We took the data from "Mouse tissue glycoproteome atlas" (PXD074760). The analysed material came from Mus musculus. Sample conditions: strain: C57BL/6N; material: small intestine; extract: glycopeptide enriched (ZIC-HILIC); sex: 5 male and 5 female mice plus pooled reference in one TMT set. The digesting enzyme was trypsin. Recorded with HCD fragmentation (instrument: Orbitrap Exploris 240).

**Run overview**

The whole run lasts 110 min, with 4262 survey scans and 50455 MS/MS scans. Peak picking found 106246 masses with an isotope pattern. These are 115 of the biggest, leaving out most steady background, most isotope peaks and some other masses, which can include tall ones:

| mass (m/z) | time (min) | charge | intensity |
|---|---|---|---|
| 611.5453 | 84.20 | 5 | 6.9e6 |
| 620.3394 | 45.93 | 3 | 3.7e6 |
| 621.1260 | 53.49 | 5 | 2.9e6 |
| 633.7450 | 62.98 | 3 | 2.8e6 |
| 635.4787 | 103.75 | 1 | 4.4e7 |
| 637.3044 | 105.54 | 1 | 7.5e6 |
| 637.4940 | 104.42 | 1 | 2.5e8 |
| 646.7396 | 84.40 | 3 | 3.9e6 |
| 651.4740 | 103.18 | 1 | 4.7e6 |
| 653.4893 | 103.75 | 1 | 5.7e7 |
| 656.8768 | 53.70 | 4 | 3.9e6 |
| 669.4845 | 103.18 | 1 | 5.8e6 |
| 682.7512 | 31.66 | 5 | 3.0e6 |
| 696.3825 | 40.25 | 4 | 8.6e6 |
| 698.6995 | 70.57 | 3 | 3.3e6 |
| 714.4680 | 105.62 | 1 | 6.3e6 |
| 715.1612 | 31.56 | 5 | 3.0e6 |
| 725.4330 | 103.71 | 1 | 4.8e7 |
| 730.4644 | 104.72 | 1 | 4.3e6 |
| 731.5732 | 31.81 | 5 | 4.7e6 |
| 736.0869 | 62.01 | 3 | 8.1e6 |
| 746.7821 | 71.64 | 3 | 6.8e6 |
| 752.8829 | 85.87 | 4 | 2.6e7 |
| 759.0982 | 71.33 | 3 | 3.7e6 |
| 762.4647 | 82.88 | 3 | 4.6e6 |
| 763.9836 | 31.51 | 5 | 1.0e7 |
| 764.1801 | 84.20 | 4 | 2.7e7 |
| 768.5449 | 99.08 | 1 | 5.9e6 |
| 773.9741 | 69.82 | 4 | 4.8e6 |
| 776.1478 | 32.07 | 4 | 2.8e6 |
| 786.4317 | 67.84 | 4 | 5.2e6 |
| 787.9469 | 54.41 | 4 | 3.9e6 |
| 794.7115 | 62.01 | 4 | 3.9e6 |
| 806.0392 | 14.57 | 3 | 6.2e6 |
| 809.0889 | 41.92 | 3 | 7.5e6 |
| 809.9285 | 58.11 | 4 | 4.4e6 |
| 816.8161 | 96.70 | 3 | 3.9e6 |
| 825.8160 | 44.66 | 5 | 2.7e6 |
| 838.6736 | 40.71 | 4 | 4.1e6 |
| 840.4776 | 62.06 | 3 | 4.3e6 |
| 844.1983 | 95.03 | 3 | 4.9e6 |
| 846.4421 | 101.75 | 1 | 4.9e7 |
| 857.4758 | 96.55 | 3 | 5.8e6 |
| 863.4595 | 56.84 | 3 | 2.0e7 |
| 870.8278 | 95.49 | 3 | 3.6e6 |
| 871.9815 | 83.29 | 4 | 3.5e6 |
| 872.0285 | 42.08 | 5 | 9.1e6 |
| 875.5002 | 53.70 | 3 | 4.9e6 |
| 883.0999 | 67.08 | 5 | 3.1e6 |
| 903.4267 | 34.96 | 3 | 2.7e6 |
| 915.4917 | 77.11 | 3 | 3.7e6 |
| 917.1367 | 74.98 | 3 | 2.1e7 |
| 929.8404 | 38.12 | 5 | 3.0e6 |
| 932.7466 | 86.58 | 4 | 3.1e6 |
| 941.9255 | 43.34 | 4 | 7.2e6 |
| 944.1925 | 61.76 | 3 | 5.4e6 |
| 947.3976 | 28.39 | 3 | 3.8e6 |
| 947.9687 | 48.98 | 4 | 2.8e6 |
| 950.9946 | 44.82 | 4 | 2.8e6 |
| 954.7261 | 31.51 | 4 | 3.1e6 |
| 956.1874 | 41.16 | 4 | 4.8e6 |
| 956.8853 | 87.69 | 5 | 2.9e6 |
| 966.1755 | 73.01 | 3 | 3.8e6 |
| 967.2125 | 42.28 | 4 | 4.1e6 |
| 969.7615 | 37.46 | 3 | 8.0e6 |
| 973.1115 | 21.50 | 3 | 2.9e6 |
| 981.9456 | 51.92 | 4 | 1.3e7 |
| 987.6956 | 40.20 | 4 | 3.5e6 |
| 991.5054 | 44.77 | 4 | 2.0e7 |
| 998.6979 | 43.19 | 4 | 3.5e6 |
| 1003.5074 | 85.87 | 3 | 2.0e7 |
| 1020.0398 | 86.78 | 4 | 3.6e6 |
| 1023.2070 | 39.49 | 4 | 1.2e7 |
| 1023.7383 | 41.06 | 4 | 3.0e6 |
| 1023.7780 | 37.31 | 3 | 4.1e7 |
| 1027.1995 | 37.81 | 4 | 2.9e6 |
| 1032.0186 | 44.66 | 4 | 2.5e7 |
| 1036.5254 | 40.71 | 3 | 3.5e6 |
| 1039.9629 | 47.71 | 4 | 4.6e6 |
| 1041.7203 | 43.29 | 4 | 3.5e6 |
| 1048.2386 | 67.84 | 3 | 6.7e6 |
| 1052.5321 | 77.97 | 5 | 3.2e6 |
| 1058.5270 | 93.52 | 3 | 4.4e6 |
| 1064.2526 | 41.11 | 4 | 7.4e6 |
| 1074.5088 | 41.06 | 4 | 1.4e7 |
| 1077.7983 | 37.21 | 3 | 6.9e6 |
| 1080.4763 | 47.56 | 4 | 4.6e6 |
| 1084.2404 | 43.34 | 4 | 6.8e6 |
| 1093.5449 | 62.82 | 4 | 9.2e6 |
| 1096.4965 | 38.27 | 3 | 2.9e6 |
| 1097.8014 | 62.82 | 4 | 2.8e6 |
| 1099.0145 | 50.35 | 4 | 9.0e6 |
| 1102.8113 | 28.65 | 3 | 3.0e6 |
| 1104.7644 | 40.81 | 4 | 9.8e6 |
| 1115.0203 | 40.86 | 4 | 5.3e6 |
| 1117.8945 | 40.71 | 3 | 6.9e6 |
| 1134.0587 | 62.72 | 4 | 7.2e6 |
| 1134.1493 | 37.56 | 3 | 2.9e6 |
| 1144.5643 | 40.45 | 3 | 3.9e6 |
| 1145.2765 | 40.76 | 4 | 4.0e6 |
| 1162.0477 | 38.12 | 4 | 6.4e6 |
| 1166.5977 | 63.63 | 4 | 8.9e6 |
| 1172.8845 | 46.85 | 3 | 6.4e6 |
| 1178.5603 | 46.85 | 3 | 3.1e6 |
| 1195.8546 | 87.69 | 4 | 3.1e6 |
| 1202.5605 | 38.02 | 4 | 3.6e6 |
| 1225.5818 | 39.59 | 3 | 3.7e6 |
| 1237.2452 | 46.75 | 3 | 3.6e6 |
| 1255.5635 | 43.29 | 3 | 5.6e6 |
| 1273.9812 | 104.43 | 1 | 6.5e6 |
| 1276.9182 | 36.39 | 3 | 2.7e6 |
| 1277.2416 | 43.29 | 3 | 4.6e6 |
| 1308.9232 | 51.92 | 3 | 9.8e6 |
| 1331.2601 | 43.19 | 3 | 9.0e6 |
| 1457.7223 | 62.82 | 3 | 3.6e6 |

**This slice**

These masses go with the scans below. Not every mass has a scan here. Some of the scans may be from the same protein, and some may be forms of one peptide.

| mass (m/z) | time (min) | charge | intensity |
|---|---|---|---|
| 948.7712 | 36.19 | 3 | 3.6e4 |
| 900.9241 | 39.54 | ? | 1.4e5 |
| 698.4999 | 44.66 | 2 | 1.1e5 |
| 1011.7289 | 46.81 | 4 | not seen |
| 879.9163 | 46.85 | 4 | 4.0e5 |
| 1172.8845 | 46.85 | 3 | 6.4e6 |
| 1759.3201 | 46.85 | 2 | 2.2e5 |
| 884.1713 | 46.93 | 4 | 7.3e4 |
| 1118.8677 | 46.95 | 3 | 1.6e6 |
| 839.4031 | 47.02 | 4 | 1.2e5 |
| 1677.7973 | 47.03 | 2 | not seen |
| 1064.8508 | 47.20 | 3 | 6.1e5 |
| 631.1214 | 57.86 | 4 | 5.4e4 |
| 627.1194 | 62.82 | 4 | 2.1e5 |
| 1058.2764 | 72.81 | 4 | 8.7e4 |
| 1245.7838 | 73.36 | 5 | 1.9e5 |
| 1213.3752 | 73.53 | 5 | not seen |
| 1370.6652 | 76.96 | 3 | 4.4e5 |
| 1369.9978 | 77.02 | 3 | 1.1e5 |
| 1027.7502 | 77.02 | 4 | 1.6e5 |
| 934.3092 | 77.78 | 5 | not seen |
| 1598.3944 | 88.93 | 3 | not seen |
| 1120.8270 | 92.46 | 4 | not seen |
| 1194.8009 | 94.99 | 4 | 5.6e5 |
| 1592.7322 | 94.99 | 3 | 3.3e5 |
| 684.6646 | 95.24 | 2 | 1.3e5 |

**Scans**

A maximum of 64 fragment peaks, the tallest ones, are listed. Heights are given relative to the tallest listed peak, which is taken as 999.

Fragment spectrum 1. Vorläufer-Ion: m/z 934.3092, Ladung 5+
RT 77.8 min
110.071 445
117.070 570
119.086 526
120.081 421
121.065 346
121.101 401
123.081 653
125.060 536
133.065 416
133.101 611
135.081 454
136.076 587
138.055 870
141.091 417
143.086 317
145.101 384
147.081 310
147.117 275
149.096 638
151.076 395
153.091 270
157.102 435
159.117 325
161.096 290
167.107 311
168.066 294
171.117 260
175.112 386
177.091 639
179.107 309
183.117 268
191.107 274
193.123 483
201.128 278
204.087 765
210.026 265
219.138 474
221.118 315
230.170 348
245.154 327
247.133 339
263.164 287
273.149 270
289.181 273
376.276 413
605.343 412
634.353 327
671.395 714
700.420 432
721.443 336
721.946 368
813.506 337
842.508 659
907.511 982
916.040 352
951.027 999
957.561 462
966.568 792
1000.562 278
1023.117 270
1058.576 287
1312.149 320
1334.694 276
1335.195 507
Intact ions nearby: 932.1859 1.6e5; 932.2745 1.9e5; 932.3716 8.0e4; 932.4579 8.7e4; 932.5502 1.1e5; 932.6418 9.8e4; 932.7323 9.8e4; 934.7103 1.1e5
Assigned peaks: 376.276 [y1 +K(tmt)], 671.395 [y9^2], 907.511 [y13^2], 605.343 [y13^3], 951.027 [y14^2 +S], 634.353 [y14^3], 1000.562 [y15^2 +V], 1312.149 [y20^2], 700.420 [b5], 813.506 [b6 +I], 721.443 [b10^2], 842.508 [b12^2 +LE], 916.040 [b13^2 +F], 966.568 [b14^2 +T], 1023.117 [b15^2 +I], 1334.694 [b20^2], 957.561 [b14-18^2], 120.081 [immonium F], 136.076 [immonium Y], 230.170 [cleaved tag], 721.946 [b10^2 isotope], 1335.195 [b20^2 isotope]
Putative peptide: (tmt)-NVSIGIVGK(tmt)DLEFTIYDDDDVSPFLDGLEERPQRK(tmt)
Confidence in the match: 90%

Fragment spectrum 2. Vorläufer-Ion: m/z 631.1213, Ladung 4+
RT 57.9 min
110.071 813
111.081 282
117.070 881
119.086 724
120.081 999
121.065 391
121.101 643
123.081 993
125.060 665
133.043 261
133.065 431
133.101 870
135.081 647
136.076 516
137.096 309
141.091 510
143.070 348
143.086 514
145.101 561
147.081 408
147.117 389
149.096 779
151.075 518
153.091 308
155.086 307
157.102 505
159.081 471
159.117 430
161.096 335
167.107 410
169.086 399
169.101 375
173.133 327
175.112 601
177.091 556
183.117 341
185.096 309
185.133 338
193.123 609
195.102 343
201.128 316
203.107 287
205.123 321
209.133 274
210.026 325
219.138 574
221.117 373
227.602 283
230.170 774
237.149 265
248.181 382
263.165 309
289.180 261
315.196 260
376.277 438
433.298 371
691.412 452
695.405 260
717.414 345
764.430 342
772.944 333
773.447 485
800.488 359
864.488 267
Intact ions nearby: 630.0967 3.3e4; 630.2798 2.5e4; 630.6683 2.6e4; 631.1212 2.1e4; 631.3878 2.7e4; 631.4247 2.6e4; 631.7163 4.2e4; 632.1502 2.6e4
Assigned peaks: 691.412 [y10^2], 772.944 [y11^2 +Y], 717.414 [b5], 864.488 [b6 +F], 764.430 [y11-17^2], 800.488 [b6-64], 110.071 [immonium H], 120.081 [immonium F], 136.076 [immonium Y], 230.170 [cleaved tag], 773.447 [y11^2 isotope]
Putative peptide: (tmt)-M(ox)IGGLFIYNHK(tmt)GEVLISR
Confidence in the match: 90%

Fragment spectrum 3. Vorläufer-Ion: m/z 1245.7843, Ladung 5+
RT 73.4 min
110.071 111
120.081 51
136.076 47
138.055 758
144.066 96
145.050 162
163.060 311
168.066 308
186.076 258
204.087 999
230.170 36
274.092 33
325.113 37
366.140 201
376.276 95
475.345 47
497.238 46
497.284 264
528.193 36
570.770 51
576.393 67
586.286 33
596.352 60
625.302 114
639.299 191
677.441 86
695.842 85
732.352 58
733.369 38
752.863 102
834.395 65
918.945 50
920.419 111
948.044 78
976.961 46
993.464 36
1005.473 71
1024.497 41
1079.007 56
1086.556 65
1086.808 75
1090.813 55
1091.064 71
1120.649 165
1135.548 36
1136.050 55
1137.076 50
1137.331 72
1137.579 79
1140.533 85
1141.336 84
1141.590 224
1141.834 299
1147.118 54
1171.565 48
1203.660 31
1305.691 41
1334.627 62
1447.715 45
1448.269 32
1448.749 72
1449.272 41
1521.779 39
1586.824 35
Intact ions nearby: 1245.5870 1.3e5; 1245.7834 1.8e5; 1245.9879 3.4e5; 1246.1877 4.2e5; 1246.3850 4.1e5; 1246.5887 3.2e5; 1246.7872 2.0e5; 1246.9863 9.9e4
Assigned peaks: no assignments
Putative peptide: no reliable match

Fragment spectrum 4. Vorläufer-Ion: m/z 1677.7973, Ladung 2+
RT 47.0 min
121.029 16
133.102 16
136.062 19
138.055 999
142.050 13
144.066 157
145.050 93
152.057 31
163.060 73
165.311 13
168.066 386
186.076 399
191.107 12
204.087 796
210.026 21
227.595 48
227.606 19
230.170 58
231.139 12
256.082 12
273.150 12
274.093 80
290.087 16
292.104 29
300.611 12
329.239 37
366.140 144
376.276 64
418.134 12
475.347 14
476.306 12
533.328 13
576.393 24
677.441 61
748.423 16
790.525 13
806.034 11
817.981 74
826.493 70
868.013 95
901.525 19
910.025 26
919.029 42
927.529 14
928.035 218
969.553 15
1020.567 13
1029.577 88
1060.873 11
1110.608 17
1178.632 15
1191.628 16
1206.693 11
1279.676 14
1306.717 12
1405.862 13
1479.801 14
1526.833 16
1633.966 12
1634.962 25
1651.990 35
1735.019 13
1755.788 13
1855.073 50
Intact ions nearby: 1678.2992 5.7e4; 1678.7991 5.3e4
Assigned peaks: 376.276 [y1 +K(tmt)], 475.347 [y2 +V], 576.393 [y3 +T], 677.441 [y4 +T], 790.525 [y5 +L], 329.239 [b1 +(tmt)-V], 476.306 [b2 +F], 533.328 [b3 +G], 748.423 [b5 +SQ], 1306.717 [y10-17], 138.055 [HexNAc fragment oxonium], 144.066 [HexNAc fragment oxonium], 168.066 [HexNAc-2H2O oxonium], 186.076 [HexNAc-H2O oxonium], 204.087 [HexNAc oxonium], 366.140 [HexHexNAc oxonium], 826.493 [Y0^2], 928.035 [Y1^2], 1029.577 [Y2^2], 1110.608 [Y3^2], 1191.628 [Y4^2], 1651.990 [Y0], 1855.073 [Y1], 230.170 [cleaved tag]
Putative peptide: (tmt)-VFGSQNLTTVK(tmt), glycosylated (about 1703 Da of glycan, composition uncertain)
Confidence in the match: 90%

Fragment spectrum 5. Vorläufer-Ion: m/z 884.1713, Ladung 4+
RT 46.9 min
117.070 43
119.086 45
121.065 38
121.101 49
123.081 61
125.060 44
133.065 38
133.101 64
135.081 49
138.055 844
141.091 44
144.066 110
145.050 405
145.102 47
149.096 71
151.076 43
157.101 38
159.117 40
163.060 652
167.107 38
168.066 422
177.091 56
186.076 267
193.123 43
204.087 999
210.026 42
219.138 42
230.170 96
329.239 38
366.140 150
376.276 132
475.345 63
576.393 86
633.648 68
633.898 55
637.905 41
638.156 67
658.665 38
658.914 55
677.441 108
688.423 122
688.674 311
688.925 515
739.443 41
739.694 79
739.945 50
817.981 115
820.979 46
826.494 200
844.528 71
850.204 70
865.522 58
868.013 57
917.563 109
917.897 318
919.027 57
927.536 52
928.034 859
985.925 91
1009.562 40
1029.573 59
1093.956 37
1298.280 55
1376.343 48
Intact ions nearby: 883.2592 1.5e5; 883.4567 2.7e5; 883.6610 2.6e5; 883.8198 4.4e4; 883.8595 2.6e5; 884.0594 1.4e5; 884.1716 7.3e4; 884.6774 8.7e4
Assigned peaks: 376.276 [y1 +K(tmt)], 475.345 [y2 +V], 576.393 [y3 +T], 677.441 [y4 +T], 329.239 [b1 +(tmt)-V], 138.055 [HexNAc fragment oxonium], 144.066 [HexNAc fragment oxonium], 168.066 [HexNAc-2H2O oxonium], 186.076 [HexNAc-H2O oxonium], 204.087 [HexNAc oxonium], 366.140 [HexHexNAc oxonium], 826.494 [Y0^2], 928.034 [Y1^2], 1029.573 [Y2^2], 230.170 [cleaved tag]
Putative peptide: (tmt)-VFGSQNLTTVK(tmt) carrying about 1882 Da of N-glycan of unsettled composition
Confidence in the match: 90%

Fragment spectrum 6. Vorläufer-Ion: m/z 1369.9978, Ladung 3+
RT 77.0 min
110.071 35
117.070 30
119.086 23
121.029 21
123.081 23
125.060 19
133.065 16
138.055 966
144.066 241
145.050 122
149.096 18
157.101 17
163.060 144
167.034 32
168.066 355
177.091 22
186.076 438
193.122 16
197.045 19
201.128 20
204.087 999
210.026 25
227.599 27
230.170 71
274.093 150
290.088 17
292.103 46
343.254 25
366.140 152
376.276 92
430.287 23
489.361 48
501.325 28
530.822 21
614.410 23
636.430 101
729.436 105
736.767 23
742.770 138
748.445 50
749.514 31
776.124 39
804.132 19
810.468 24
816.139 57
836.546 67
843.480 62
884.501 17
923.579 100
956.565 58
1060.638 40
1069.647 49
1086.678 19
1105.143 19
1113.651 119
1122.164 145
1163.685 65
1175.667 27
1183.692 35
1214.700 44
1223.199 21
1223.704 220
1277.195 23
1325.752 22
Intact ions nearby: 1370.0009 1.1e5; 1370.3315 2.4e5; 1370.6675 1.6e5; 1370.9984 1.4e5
Assigned peaks: 376.276 [y1 +K(tmt)], 489.361 [y2 +L], 636.430 [y3 +F], 749.514 [y4 +I], 836.546 [y5 +S], 923.579 [y6 +S], 1060.638 [y7 +H], 530.822 [y7^2], 343.254 [b1 +(tmt)-L], 430.287 [b2 +S], 501.325 [b3 +A], 614.410 [b4 +L], 729.436 [b5 +D], 843.480 [b6 +N], 956.565 [b7 +L], 1069.647 [b8 +L], 1183.692 [b9 +N], 138.055 [HexNAc fragment oxonium], 144.066 [HexNAc fragment oxonium], 168.066 [HexNAc-2H2O oxonium], 186.076 [HexNAc-H2O oxonium], 204.087 [HexNAc oxonium], 366.140 [HexHexNAc oxonium], 748.445 [Y0^3], 816.139 [Y1^3], 1122.164 [Y0^2], 1223.704 [Y1^2], 110.071 [immonium H], 230.170 [cleaved tag]
Putative peptide: (tmt)-LSALDNLLNHSSIFLK(tmt) with an N-glycan of about 1865 Da, composition not settled
Confidence in the match: 90%

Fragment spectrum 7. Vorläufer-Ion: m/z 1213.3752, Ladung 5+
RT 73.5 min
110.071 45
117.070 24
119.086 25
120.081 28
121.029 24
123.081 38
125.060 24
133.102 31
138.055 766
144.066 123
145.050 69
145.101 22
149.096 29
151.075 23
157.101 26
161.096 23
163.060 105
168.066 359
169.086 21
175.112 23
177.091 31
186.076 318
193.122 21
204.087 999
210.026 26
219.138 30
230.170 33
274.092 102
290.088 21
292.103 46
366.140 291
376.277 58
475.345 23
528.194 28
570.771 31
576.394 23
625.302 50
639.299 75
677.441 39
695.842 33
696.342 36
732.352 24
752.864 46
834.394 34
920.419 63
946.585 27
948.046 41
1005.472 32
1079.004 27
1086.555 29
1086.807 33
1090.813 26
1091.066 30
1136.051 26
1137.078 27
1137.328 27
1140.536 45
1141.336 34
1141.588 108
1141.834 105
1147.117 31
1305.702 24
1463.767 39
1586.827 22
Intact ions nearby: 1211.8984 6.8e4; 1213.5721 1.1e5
Assigned peaks: no assignments
Putative peptide: unidentified

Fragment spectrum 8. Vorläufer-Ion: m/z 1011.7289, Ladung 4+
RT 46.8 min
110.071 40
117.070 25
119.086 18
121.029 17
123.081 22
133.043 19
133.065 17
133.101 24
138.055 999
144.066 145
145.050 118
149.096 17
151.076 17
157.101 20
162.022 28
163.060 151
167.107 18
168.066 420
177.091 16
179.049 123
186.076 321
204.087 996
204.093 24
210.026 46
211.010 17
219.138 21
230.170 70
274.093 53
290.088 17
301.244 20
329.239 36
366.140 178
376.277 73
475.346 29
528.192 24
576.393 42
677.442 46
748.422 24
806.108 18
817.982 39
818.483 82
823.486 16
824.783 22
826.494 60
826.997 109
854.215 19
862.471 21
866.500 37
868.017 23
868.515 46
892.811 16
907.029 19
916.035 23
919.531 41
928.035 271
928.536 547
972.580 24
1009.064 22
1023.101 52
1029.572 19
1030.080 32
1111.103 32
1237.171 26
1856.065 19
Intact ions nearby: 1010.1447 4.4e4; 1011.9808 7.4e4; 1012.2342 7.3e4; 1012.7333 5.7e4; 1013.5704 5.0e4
Assigned peaks: 376.277 [y1 +K(tmt)], 475.346 [y2 +V], 576.393 [y3 +T], 677.442 [y4 +T], 329.239 [b1 +(tmt)-V], 748.422 [b5], 862.471 [b6 +N], 301.244 [a1], 138.055 [HexNAc fragment oxonium], 144.066 [HexNAc fragment oxonium], 168.066 [HexNAc-2H2O oxonium], 186.076 [HexNAc-H2O oxonium], 204.087 [HexNAc oxonium], 274.093 [NeuAc-H2O oxonium], 366.140 [HexHexNAc oxonium], 528.192 [Hex2HexNAc oxonium], 826.494 [Y0^2], 928.035 [Y1^2], 1029.572 [Y2^2], 230.170 [cleaved tag], 826.997 [Y0^2 isotope], 928.536 [Y1^2 isotope], 1030.080 [Y2^2 isotope]
Putative peptide: (tmt)-VFGSQNLTTVK(tmt) plus an N-glycan near 2392 Da; its composition is open
Confidence in the match: 90%

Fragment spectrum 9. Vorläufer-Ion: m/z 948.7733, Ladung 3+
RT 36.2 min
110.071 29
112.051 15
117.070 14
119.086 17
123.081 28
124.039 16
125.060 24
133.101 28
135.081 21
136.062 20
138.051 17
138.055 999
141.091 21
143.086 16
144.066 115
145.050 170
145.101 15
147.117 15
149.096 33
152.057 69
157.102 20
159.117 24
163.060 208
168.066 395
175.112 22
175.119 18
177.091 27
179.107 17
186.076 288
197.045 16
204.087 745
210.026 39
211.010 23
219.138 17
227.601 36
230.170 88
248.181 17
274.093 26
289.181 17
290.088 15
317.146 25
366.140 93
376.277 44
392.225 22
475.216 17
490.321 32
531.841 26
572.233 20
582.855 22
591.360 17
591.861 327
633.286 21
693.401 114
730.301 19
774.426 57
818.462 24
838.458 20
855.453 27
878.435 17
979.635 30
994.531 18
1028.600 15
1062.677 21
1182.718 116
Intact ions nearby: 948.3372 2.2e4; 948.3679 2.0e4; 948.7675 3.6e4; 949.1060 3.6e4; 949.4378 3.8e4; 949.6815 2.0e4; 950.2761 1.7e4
Assigned peaks: no assignments
Putative peptide: none found

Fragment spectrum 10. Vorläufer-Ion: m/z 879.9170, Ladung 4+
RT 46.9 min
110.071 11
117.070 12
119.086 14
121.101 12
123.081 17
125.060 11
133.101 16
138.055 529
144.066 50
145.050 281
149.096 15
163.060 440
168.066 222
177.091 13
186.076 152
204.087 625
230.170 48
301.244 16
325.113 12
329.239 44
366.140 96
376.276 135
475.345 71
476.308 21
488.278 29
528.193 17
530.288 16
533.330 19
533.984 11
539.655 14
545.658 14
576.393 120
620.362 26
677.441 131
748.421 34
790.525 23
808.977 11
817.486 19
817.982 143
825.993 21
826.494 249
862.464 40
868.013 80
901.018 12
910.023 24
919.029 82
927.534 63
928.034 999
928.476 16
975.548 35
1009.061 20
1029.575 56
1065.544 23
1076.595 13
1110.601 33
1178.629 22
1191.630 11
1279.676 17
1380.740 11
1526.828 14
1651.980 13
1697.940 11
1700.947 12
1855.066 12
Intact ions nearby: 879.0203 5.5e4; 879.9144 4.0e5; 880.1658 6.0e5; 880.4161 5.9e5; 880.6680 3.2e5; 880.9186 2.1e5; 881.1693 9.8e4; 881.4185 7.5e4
Assigned peaks: 376.276 [y1 +K(tmt)], 475.345 [y2 +V], 576.393 [y3 +T], 677.441 [y4 +T], 790.525 [y5 +L], 329.239 [b1 +(tmt)-V], 476.308 [b2 +F], 533.330 [b3 +G], 620.362 [b4 +S], 748.421 [b5 +Q], 862.464 [b6 +N], 975.548 [b7 +L], 1076.595 [b8 +T], 301.244 [a1], 138.055 [HexNAc fragment oxonium], 144.066 [HexNAc fragment oxonium], 168.066 [HexNAc-2H2O oxonium], 186.076 [HexNAc-H2O oxonium], 204.087 [HexNAc oxonium], 366.140 [HexHexNAc oxonium], 528.193 [Hex2HexNAc oxonium], 826.494 [Y0^2], 928.034 [Y1^2], 1029.575 [Y2^2], 1110.601 [Y3^2], 1191.630 [Y4^2], 1651.980 [Y0], 1855.066 [Y1], 230.170 [cleaved tag]
Putative peptide: (tmt)-VFGSQNLTTVK(tmt) carrying about 1865 Da of N-glycan of unsettled composition
Confidence in the match: 90%

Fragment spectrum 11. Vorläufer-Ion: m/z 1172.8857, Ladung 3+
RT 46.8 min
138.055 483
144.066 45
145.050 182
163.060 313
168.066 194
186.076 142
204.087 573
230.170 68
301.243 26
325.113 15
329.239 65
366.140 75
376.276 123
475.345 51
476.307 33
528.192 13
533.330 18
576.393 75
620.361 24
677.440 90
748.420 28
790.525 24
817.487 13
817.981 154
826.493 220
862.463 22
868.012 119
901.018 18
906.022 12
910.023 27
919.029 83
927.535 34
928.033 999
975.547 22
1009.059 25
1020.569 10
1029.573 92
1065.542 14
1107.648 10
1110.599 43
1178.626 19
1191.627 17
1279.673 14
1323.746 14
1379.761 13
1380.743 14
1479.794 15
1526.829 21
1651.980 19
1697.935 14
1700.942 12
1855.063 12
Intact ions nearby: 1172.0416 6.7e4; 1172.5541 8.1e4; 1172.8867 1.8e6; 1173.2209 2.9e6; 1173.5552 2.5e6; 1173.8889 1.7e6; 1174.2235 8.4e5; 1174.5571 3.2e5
Assigned peaks: 376.276 [y1 +K(tmt)], 475.345 [y2 +V], 576.393 [y3 +T], 677.440 [y4 +T], 790.525 [y5 +L], 1323.746 [y10], 329.239 [b1 +(tmt)-V], 476.307 [b2 +F], 533.330 [b3 +G], 620.361 [b4 +S], 748.420 [b5 +Q], 862.463 [b6 +N], 975.547 [b7 +L], 301.243 [a1], 138.055 [HexNAc fragment oxonium], 144.066 [HexNAc fragment oxonium], 168.066 [HexNAc-2H2O oxonium], 186.076 [HexNAc-H2O oxonium], 204.087 [HexNAc oxonium], 366.140 [HexHexNAc oxonium], 528.192 [Hex2HexNAc oxonium], 826.493 [Y0^2], 928.033 [Y1^2], 1029.573 [Y2^2], 1110.599 [Y3^2], 1191.627 [Y4^2], 1651.980 [Y0], 1855.063 [Y1], 230.170 [cleaved tag]
Putative peptide: (tmt)-VFGSQNLTTVK(tmt) carrying about 1865 Da of N-glycan of unsettled composition
Confidence in the match: 90%

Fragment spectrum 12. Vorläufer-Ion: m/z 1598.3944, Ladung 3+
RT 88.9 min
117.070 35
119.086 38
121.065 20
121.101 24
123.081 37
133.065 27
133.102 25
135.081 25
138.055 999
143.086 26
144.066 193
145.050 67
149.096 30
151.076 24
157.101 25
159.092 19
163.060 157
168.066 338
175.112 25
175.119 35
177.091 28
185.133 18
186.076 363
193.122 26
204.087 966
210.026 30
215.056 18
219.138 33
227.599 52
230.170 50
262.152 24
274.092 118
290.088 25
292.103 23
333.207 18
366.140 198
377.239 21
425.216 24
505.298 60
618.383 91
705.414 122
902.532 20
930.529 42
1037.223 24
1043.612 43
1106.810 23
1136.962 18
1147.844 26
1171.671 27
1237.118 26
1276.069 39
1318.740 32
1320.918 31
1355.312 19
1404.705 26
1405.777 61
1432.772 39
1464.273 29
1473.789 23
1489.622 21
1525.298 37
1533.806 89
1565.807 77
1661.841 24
Assigned peaks: 175.119 [y1 +R], 262.152 [y2 +S], 425.216 [y3 +Y], 377.239 [b1 +(tmt)-F], 505.298 [b2 +Q], 618.383 [b3 +I], 705.414 [b4 +S], 930.529 [b6 +PQ], 1043.612 [b7 +L], 1171.671 [b8 +Q], 1318.740 [b9 +F], 1405.777 [b10 +S], 902.532 [a6], 138.055 [HexNAc fragment oxonium], 144.066 [HexNAc fragment oxonium], 168.066 [HexNAc-2H2O oxonium], 186.076 [HexNAc-H2O oxonium], 204.087 [HexNAc oxonium], 366.140 [HexHexNAc oxonium], 1464.273 [Y0^2], 1565.807 [Y1^2], 230.170 [cleaved tag]
Putative peptide: (tmt)-FQISPQLQFSPEEVLGM(ox)VLNYSR carrying about 1865 Da of N-glycan of unsettled composition, taking the precursor as the M+1 isotope peak
Confidence in the match: 90%

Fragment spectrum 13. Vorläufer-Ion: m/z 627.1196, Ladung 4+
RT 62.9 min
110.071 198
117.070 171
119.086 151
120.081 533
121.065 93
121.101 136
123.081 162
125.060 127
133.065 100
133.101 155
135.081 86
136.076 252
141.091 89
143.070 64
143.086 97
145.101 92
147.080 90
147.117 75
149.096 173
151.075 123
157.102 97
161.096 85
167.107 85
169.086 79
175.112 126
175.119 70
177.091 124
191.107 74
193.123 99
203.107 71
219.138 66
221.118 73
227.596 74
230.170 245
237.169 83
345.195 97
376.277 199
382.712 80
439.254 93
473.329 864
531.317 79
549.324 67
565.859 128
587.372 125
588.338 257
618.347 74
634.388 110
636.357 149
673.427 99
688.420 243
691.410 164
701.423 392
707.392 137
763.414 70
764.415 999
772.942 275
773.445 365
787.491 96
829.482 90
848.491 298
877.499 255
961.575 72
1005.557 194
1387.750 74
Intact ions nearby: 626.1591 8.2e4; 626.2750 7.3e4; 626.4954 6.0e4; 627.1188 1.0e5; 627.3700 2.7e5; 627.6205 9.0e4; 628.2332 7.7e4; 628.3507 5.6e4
Against scan 2, the neutral mass is about 16.01 Da lighter. The peaks in common include that scan's y10^2 and y11^2. Moved by the same mass: scan 2's b5 to 701.423, b6 to 848.491.
Assigned peaks: 175.119 [y1 +R], 773.445 [y7], 565.859 [y8^2 +K(tmt)], 634.388 [y9^2 +H], 691.410 [y10^2 +N], 772.942 [y11^2 +Y], 829.482 [y12^2 +I], 531.317 [b3 +(tmt)-MIG], 588.338 [b4 +G], 701.423 [b5 +L], 848.491 [b6 +F], 961.575 [b7 +I], 673.427 [a5], 110.071 [immonium H], 120.081 [immonium F], 136.076 [immonium Y], 230.170 [cleaved tag]
Putative peptide: (tmt)-MIGGLFIYNHK(tmt)GEVLISR
Confidence in the match: 99%

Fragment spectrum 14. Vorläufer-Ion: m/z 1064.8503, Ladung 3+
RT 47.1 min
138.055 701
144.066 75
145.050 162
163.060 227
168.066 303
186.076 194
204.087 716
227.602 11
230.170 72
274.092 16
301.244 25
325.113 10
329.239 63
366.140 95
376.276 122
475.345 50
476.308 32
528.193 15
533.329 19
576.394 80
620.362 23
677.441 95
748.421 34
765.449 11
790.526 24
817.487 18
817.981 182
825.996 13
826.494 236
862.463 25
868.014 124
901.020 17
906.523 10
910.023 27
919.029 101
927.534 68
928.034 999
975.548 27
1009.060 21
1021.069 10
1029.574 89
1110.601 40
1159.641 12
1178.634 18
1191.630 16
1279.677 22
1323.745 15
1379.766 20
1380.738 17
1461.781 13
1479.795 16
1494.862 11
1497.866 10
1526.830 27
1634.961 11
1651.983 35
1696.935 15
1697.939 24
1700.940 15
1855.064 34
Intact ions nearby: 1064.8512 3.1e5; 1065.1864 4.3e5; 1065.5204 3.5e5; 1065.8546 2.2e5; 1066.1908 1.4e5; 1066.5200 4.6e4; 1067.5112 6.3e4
Assigned peaks: 376.276 [y1 +K(tmt)], 475.345 [y2 +V], 576.394 [y3 +T], 677.441 [y4 +T], 790.526 [y5 +L], 1323.745 [y10], 329.239 [b1 +(tmt)-V], 476.308 [b2 +F], 533.329 [b3 +G], 620.362 [b4 +S], 748.421 [b5 +Q], 862.463 [b6 +N], 975.548 [b7 +L], 1159.641 [b9-18], 301.244 [a1], 138.055 [HexNAc fragment oxonium], 144.066 [HexNAc fragment oxonium], 168.066 [HexNAc-2H2O oxonium], 186.076 [HexNAc-H2O oxonium], 204.087 [HexNAc oxonium], 366.140 [HexHexNAc oxonium], 528.193 [Hex2HexNAc oxonium], 826.494 [Y0^2], 928.034 [Y1^2], 1029.574 [Y2^2], 1110.601 [Y3^2], 1191.630 [Y4^2], 1651.983 [Y0], 1855.064 [Y1], 230.170 [cleaved tag]
Putative peptide: (tmt)-VFGSQNLTTVK(tmt) with an N-glycan of about 1541 Da, composition not settled
Confidence in the match: 90%

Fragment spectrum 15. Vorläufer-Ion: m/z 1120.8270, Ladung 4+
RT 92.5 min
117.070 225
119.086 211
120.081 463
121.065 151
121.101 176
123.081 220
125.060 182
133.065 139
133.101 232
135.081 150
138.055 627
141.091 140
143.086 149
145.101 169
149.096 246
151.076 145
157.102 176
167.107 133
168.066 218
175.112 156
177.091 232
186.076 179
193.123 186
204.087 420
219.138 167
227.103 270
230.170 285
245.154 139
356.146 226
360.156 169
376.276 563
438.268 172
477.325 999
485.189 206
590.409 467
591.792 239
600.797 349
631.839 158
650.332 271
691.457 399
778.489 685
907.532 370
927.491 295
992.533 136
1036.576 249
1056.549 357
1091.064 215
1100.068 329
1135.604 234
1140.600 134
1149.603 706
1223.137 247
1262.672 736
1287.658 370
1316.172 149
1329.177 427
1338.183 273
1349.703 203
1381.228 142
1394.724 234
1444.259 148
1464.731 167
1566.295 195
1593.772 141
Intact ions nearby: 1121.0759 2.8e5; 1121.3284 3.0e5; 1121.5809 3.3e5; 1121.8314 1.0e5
Assigned peaks: 376.276 [y1 +K(tmt)], 477.325 [y2 +T], 590.409 [y3 +L], 691.457 [y4 +T], 778.489 [y5 +S], 907.532 [y6 +E], 1036.576 [y7 +E], 1262.672 [y9 +PE], 631.839 [y9^2], 1349.703 [y10 +S], 1464.731 [y11 +D], 1593.772 [y12 +E], 438.268 [b2 +(tmt)-AH], 927.491 [b6], 600.797 [b9^2 +ESG], 650.332 [b10^2 +V], 1100.068 [b18^2], 1149.603 [b19^2 +V], 1223.137 [b20^2 +F], 1287.658 [b21^2 +E], 1338.183 [b22^2 +T], 1394.724 [b23^2 +L], 1444.259 [b24^2 +V], 1566.295 [b26^2 +ED], 591.792 [b9-18^2], 1091.064 [b18-18^2], 1140.600 [b19-18^2], 1329.177 [b22-18^2], 227.103 [internal PE], 356.146 [internal PEE], 485.189 [internal PEEE], 120.081 [immonium F], 230.170 [cleaved tag]
Putative peptide: (tmt)-AHFNLDESGVLSLDRVESVFETLVEDSPEEESTLTK(tmt)
Confidence in the match: 99%

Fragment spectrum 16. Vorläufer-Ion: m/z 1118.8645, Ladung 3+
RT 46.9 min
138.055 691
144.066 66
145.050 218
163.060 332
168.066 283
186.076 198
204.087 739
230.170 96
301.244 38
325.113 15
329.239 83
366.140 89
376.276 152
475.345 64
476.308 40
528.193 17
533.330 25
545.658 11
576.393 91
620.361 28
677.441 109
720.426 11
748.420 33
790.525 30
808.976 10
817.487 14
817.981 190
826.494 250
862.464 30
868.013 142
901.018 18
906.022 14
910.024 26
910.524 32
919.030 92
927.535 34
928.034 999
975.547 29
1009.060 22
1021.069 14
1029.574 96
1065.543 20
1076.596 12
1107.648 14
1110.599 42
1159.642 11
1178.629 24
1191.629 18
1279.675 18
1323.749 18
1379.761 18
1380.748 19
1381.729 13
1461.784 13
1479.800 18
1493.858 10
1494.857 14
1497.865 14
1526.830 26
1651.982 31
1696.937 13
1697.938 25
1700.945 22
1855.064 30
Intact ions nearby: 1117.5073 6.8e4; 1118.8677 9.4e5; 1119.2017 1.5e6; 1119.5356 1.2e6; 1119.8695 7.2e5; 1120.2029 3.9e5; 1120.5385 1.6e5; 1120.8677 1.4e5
Assigned peaks: 376.276 [y1 +K(tmt)], 475.345 [y2 +V], 576.393 [y3 +T], 677.441 [y4 +T], 790.525 [y5 +L], 1323.749 [y10], 329.239 [b1 +(tmt)-V], 476.308 [b2 +F], 533.330 [b3 +G], 620.361 [b4 +S], 748.420 [b5 +Q], 862.464 [b6 +N], 975.547 [b7 +L], 1076.596 [b8 +T], 1159.642 [b9-18], 301.244 [a1], 720.426 [a5], 138.055 [HexNAc fragment oxonium], 144.066 [HexNAc fragment oxonium], 168.066 [HexNAc-2H2O oxonium], 186.076 [HexNAc-H2O oxonium], 204.087 [HexNAc oxonium], 366.140 [HexHexNAc oxonium], 528.193 [Hex2HexNAc oxonium], 826.494 [Y0^2], 928.034 [Y1^2], 1029.574 [Y2^2], 1110.599 [Y3^2], 1191.629 [Y4^2], 1651.982 [Y0], 1855.064 [Y1], 230.170 [cleaved tag]
Putative peptide: (tmt)-VFGSQN(HexNAc2Hex8)LTTVK(tmt)
Confidence in the match: 90%

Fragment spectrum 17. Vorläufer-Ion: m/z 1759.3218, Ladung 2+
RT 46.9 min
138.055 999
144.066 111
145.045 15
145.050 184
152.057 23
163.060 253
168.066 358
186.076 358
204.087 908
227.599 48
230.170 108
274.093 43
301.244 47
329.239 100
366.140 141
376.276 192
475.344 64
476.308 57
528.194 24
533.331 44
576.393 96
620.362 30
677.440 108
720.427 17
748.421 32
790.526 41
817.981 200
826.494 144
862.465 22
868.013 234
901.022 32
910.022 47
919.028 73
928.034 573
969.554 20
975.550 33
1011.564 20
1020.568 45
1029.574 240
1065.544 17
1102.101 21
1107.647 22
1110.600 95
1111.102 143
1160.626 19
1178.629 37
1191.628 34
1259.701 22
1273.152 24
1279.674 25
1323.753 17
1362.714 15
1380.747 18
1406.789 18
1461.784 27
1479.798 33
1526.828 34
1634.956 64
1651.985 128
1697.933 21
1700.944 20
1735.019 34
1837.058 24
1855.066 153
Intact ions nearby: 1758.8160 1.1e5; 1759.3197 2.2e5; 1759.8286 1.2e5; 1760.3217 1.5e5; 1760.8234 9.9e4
Assigned peaks: 376.276 [y1 +K(tmt)], 475.344 [y2 +V], 576.393 [y3 +T], 677.440 [y4 +T], 790.526 [y5 +L], 1323.753 [y10], 329.239 [b1 +(tmt)-V], 476.308 [b2 +F], 533.331 [b3 +G], 620.362 [b4 +S], 748.421 [b5 +Q], 862.465 [b6 +N], 975.550 [b7 +L], 1160.626 [b9-17], 301.244 [a1], 720.427 [a5], 138.055 [HexNAc fragment oxonium], 144.066 [HexNAc fragment oxonium], 168.066 [HexNAc-2H2O oxonium], 186.076 [HexNAc-H2O oxonium], 204.087 [HexNAc oxonium], 366.140 [HexHexNAc oxonium], 528.194 [Hex2HexNAc oxonium], 826.494 [Y0^2], 928.034 [Y1^2], 1029.574 [Y2^2], 1110.600 [Y3^2], 1191.628 [Y4^2], 1651.985 [Y0], 1855.066 [Y1], 230.170 [cleaved tag], 1111.102 [Y3^2 isotope]
Putative peptide: (tmt)-VFGSQNLTTVK(tmt), glycosylated (about 1865 Da of glycan, composition uncertain), taking the precursor as the M+1 isotope peak
Confidence in the match: 90%

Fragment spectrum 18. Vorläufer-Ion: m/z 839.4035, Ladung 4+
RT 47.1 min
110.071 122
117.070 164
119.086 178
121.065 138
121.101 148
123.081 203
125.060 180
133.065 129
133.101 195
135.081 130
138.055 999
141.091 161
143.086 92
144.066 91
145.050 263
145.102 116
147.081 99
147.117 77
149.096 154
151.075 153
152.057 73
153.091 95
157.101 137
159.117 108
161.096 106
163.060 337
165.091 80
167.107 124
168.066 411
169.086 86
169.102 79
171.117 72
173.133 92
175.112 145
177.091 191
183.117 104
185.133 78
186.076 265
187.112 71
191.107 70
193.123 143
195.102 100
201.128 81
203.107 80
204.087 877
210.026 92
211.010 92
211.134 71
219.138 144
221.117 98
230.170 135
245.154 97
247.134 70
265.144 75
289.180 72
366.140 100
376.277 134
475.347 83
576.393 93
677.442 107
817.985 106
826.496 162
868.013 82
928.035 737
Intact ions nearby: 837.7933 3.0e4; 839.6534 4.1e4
Assigned peaks: 376.277 [y1 +K(tmt)], 475.347 [y2 +V], 576.393 [y3 +T], 677.442 [y4 +T], 138.055 [HexNAc fragment oxonium], 144.066 [HexNAc fragment oxonium], 168.066 [HexNAc-2H2O oxonium], 186.076 [HexNAc-H2O oxonium], 204.087 [HexNAc oxonium], 366.140 [HexHexNAc oxonium], 826.496 [Y0^2], 928.035 [Y1^2], 230.170 [cleaved tag]
Putative peptide: (tmt)-VFGSQNLTTVK(tmt) with an N-glycan of about 1703 Da, composition not settled
Confidence in the match: 90%

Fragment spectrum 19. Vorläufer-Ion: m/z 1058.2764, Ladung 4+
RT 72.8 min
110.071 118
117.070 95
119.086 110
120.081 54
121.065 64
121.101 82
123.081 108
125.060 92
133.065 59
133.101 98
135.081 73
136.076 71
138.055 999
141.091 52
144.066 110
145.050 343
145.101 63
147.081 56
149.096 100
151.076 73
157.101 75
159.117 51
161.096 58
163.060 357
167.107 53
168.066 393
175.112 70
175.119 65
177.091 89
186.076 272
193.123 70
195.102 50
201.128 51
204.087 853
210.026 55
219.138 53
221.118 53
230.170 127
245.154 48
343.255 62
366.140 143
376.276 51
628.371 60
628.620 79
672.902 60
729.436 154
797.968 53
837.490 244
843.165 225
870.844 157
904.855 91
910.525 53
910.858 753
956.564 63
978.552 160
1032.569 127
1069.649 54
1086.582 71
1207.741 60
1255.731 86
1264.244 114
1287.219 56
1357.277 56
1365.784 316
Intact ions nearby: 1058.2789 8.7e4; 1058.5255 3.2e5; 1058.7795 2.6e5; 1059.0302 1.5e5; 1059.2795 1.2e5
Assigned peaks: 175.119 [y1 +R], 1207.741 [y9], 672.902 [y10^2 +H], 343.255 [b1 +(tmt)-L], 729.436 [b5], 956.564 [b7 +NL], 1069.649 [b8 +L], 138.055 [HexNAc fragment oxonium], 144.066 [HexNAc fragment oxonium], 168.066 [HexNAc-2H2O oxonium], 186.076 [HexNAc-H2O oxonium], 204.087 [HexNAc oxonium], 366.140 [HexHexNAc oxonium], 843.165 [Y0^3], 910.858 [Y1^3], 978.552 [Y2^3], 1032.569 [Y3^3], 1086.582 [Y4^3], 1264.244 [Y0^2], 1365.784 [Y1^2], 110.071 [immonium H], 120.081 [immonium F], 230.170 [cleaved tag]
Putative peptide: (tmt)-LSALDNLLN(HexNAc2Hex8)HSSIFLK(tmt)GAR
Confidence in the match: 90%

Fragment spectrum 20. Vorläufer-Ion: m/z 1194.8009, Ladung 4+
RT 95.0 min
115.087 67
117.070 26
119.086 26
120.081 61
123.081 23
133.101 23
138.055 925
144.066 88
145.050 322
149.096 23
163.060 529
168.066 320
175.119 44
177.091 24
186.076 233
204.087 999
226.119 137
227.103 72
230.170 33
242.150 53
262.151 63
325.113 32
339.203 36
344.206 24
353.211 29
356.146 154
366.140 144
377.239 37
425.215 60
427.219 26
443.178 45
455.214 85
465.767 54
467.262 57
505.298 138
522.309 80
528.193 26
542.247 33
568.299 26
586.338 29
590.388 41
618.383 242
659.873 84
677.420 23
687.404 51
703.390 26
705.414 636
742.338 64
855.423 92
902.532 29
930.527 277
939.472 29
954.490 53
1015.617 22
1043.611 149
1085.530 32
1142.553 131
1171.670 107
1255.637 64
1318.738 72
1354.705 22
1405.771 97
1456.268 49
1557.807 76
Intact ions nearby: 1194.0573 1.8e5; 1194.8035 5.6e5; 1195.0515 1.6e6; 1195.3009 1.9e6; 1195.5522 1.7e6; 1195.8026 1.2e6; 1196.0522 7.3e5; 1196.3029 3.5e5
Assigned peaks: 175.119 [y1 +R], 262.151 [y2 +S], 425.215 [y3 +Y], 939.472 [y8], 377.239 [b1 +(tmt)-F], 505.298 [b2 +Q], 618.383 [b3 +I], 705.414 [b4 +S], 930.527 [b6 +PQ], 1043.611 [b7 +L], 1171.670 [b8 +Q], 1318.738 [b9 +F], 1405.771 [b10 +S], 687.404 [b4-18], 590.388 [a3], 677.420 [a4], 902.532 [a6], 1015.617 [a7], 138.055 [HexNAc fragment oxonium], 144.066 [HexNAc fragment oxonium], 168.066 [HexNAc-2H2O oxonium], 186.076 [HexNAc-H2O oxonium], 204.087 [HexNAc oxonium], 366.140 [HexHexNAc oxonium], 528.193 [Hex2HexNAc oxonium], 1456.268 [Y0^2], 1557.807 [Y1^2], 226.119 [internal PQ], 227.103 [internal PE], 242.150 [internal QI], 339.203 [internal PQL], 356.146 [internal PEE], 443.178 [internal SPEE], 455.214 [internal PEEV], 467.262 [internal PQLQ], 568.299 [internal PEEVL], 120.081 [immonium F], 230.170 [cleaved tag]
Putative peptide: (tmt)-FQISPQLQFSPEEVLGMVLN(HexNAc2Hex9)YSR
Confidence in the match: 90%

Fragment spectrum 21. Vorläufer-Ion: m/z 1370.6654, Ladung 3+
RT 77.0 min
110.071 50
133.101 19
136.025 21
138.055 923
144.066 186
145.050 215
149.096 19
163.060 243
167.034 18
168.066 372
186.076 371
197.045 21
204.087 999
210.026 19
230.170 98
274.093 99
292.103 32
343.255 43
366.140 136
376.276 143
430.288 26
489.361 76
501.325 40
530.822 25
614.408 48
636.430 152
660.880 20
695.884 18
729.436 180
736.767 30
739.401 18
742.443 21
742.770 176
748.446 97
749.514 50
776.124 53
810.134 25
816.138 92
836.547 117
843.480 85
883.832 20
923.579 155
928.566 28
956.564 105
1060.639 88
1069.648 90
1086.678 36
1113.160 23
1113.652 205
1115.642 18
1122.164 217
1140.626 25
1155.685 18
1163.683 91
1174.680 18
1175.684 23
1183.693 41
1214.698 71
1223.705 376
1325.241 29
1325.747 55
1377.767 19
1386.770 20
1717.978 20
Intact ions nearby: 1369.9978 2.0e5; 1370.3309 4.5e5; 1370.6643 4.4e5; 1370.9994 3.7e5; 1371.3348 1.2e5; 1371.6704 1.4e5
Assigned peaks: 376.276 [y1 +K(tmt)], 489.361 [y2 +L], 636.430 [y3 +F], 749.514 [y4 +I], 836.547 [y5 +S], 923.579 [y6 +S], 1060.639 [y7 +H], 530.822 [y7^2], 1174.680 [y8 +N], 343.255 [b1 +(tmt)-L], 430.288 [b2 +S], 501.325 [b3 +A], 614.408 [b4 +L], 729.436 [b5 +D], 843.480 [b6 +N], 956.564 [b7 +L], 1069.648 [b8 +L], 1183.693 [b9 +N], 660.880 [b10^2 +H], 695.884 [b11-17^2], 739.401 [b12-17^2], 928.566 [a7], 138.055 [HexNAc fragment oxonium], 144.066 [HexNAc fragment oxonium], 168.066 [HexNAc-2H2O oxonium], 186.076 [HexNAc-H2O oxonium], 204.087 [HexNAc oxonium], 366.140 [HexHexNAc oxonium], 748.446 [Y0^3], 816.138 [Y1^3], 883.832 [Y2^3], 1122.164 [Y0^2], 1223.705 [Y1^2], 1325.241 [Y2^2], 110.071 [immonium H], 230.170 [cleaved tag], 1175.684 [y8 isotope], 1325.747 [Y2^2 isotope]
Putative peptide: (tmt)-LSALDNLLNHSSIFLK(tmt) carrying about 1865 Da of N-glycan of unsettled composition, taking the precursor as the M+2 isotope peak
Confidence in the match: 90%

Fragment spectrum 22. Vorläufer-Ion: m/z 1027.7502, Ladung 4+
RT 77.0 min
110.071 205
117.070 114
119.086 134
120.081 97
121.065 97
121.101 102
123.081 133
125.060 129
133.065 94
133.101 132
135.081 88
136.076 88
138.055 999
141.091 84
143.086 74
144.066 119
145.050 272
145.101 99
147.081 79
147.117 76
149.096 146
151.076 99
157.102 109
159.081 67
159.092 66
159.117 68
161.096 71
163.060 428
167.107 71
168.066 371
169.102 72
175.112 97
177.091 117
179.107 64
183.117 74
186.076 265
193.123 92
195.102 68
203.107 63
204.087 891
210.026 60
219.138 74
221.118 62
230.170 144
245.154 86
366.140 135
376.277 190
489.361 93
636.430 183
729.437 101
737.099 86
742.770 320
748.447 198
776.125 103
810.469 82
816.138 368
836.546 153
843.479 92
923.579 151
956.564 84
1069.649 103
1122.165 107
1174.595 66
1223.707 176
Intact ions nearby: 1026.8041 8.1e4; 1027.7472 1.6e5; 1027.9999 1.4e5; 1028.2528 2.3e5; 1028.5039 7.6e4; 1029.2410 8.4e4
Assigned peaks: 376.277 [y1 +K(tmt)], 489.361 [y2 +L], 636.430 [y3 +F], 836.546 [y5 +SI], 923.579 [y6 +S], 729.437 [b5], 843.479 [b6 +N], 956.564 [b7 +L], 1069.649 [b8 +L], 138.055 [HexNAc fragment oxonium], 144.066 [HexNAc fragment oxonium], 168.066 [HexNAc-2H2O oxonium], 186.076 [HexNAc-H2O oxonium], 204.087 [HexNAc oxonium], 366.140 [HexHexNAc oxonium], 748.447 [Y0^3], 816.138 [Y1^3], 1122.165 [Y0^2], 1223.707 [Y1^2], 110.071 [immonium H], 120.081 [immonium F], 230.170 [cleaved tag]
Putative peptide: (tmt)-LSALDNLLN(HexNAc2Hex9)HSSIFLK(tmt)
Confidence in the match: 90%

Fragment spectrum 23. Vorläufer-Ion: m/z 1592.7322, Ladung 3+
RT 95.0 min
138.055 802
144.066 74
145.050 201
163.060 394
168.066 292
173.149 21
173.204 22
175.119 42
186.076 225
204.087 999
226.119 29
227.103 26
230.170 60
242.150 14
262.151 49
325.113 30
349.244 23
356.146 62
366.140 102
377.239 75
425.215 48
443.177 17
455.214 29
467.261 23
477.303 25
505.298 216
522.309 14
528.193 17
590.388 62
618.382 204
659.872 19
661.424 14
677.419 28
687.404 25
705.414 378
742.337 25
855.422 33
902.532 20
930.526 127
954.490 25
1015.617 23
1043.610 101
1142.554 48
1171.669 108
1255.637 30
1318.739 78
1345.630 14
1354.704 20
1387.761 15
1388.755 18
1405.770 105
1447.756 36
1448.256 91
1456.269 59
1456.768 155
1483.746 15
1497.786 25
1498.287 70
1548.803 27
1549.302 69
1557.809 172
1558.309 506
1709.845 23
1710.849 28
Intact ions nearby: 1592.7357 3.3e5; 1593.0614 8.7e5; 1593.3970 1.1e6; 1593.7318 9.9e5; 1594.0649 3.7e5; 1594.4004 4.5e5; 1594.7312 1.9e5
Assigned peaks: 175.119 [y1 +R], 262.151 [y2 +S], 425.215 [y3 +Y], 377.239 [b1 +(tmt)-F], 505.298 [b2 +Q], 618.382 [b3 +I], 705.414 [b4 +S], 930.526 [b6 +PQ], 1043.610 [b7 +L], 1171.669 [b8 +Q], 1318.739 [b9 +F], 1405.770 [b10 +S], 687.404 [b4-18], 1387.761 [b10-18], 1388.755 [b10-17], 349.244 [a1], 477.303 [a2], 590.388 [a3], 677.419 [a4], 902.532 [a6], 1015.617 [a7], 138.055 [HexNAc fragment oxonium], 144.066 [HexNAc fragment oxonium], 168.066 [HexNAc-2H2O oxonium], 186.076 [HexNAc-H2O oxonium], 204.087 [HexNAc oxonium], 366.140 [HexHexNAc oxonium], 528.193 [Hex2HexNAc oxonium], 1456.269 [Y0^2], 1557.809 [Y1^2], 226.119 [internal PQ], 227.103 [internal PE], 242.150 [internal QI], 356.146 [internal PEE], 443.177 [internal SPEE], 455.214 [internal PEEV], 467.261 [internal PQLQ], 230.170 [cleaved tag], 1456.768 [Y0^2 isotope], 1558.309 [Y1^2 isotope]
Putative peptide: (tmt)-FQISPQLQFSPEEVLGMVLN(HexNAc2Hex9)YSR
Confidence in the match: 90%

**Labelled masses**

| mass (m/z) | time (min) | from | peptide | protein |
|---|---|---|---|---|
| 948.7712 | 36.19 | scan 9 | no label | - |
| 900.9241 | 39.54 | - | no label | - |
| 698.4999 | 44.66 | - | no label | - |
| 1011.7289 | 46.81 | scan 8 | (tmt)-VFGSQNLTTVK(tmt) plus an N-glycan near 2392 Da; its composition is open | Hyou1 |
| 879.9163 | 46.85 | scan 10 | (tmt)-VFGSQNLTTVK(tmt) carrying about 1865 Da of N-glycan of unsettled composition | Hyou1 |
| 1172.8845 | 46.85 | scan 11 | (tmt)-VFGSQNLTTVK(tmt) plus an N-glycan near 1865 Da; its composition is open | Hyou1 |
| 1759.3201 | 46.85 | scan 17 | (tmt)-VFGSQNLTTVK(tmt) with an N-glycan of about 1865 Da, composition not settled, taking the precursor as the M+1 isotope peak | Hyou1 |
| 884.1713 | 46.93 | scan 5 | (tmt)-VFGSQNLTTVK(tmt) with an N-glycan of about 1882 Da, composition not settled | Hyou1 |
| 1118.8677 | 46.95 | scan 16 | (tmt)-VFGSQN(HexNAc2Hex8)LTTVK(tmt) | Hyou1 |
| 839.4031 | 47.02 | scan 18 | (tmt)-VFGSQNLTTVK(tmt) with an N-glycan of about 1703 Da, composition not settled | Hyou1 |
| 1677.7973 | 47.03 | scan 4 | (tmt)-VFGSQNLTTVK(tmt) carrying about 1703 Da of N-glycan of unsettled composition | Hyou1 |
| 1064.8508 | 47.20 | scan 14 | (tmt)-VFGSQNLTTVK(tmt) with an N-glycan of about 1541 Da, composition not settled | Hyou1 |
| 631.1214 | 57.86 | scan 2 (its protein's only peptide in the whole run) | (tmt)-M(ox)IGGLFIYNHK(tmt)GEVLISR | Ap2m1 (rests on one peptide) |
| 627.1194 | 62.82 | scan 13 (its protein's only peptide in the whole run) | (tmt)-MIGGLFIYNHK(tmt)GEVLISR | Ap2m1 (rests on one peptide) |
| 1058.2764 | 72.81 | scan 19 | (tmt)-LSALDNLLN(HexNAc2Hex8)HSSIFLK(tmt)GAR | Hyou1 |
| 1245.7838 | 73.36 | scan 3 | no label | - |
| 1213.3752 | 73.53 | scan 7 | no label | - |
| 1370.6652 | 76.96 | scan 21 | (tmt)-LSALDNLLNHSSIFLK(tmt) plus an N-glycan near 1865 Da; its composition is open, taking the precursor as the M+2 isotope peak | Hyou1 |
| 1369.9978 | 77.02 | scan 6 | (tmt)-LSALDNLLNHSSIFLK(tmt) with an N-glycan of about 1865 Da, composition not settled | Hyou1 |
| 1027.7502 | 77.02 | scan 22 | (tmt)-LSALDNLLN(HexNAc2Hex9)HSSIFLK(tmt) | Hyou1 |
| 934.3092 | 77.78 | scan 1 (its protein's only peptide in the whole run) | (tmt)-NVSIGIVGK(tmt)DLEFTIYDDDDVSPFLDGLEERPQRK(tmt) | Psma1 (rests on one peptide) |
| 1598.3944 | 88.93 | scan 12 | (tmt)-FQISPQLQFSPEEVLGM(ox)VLNYSR with an N-glycan of about 1865 Da, composition not settled, taking the precursor as the M+1 isotope peak | Hyou1 |
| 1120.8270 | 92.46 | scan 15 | (tmt)-AHFNLDESGVLSLDRVESVFETLVEDSPEEESTLTK(tmt) | Hyou1 |
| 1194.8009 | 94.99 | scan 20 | (tmt)-FQISPQLQFSPEEVLGMVLN(HexNAc2Hex9)YSR | Hyou1 |
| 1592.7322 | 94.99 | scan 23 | (tmt)-FQISPQLQFSPEEVLGMVLN(HexNAc2Hex9)YSR | Hyou1 |
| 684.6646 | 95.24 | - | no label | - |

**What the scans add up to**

- Scans 4, 5, 6, 8, 10, 11, 12, 14, 15, 16, 17, 18, 19, 20, 21, 22 and 23: 5 peptides of Hypoxia up-regulated protein 1 (Hyou1, Q9JKR6). These scans cover residues 136-158, 510-520, 541-576 and 822-840 of its 999 residues.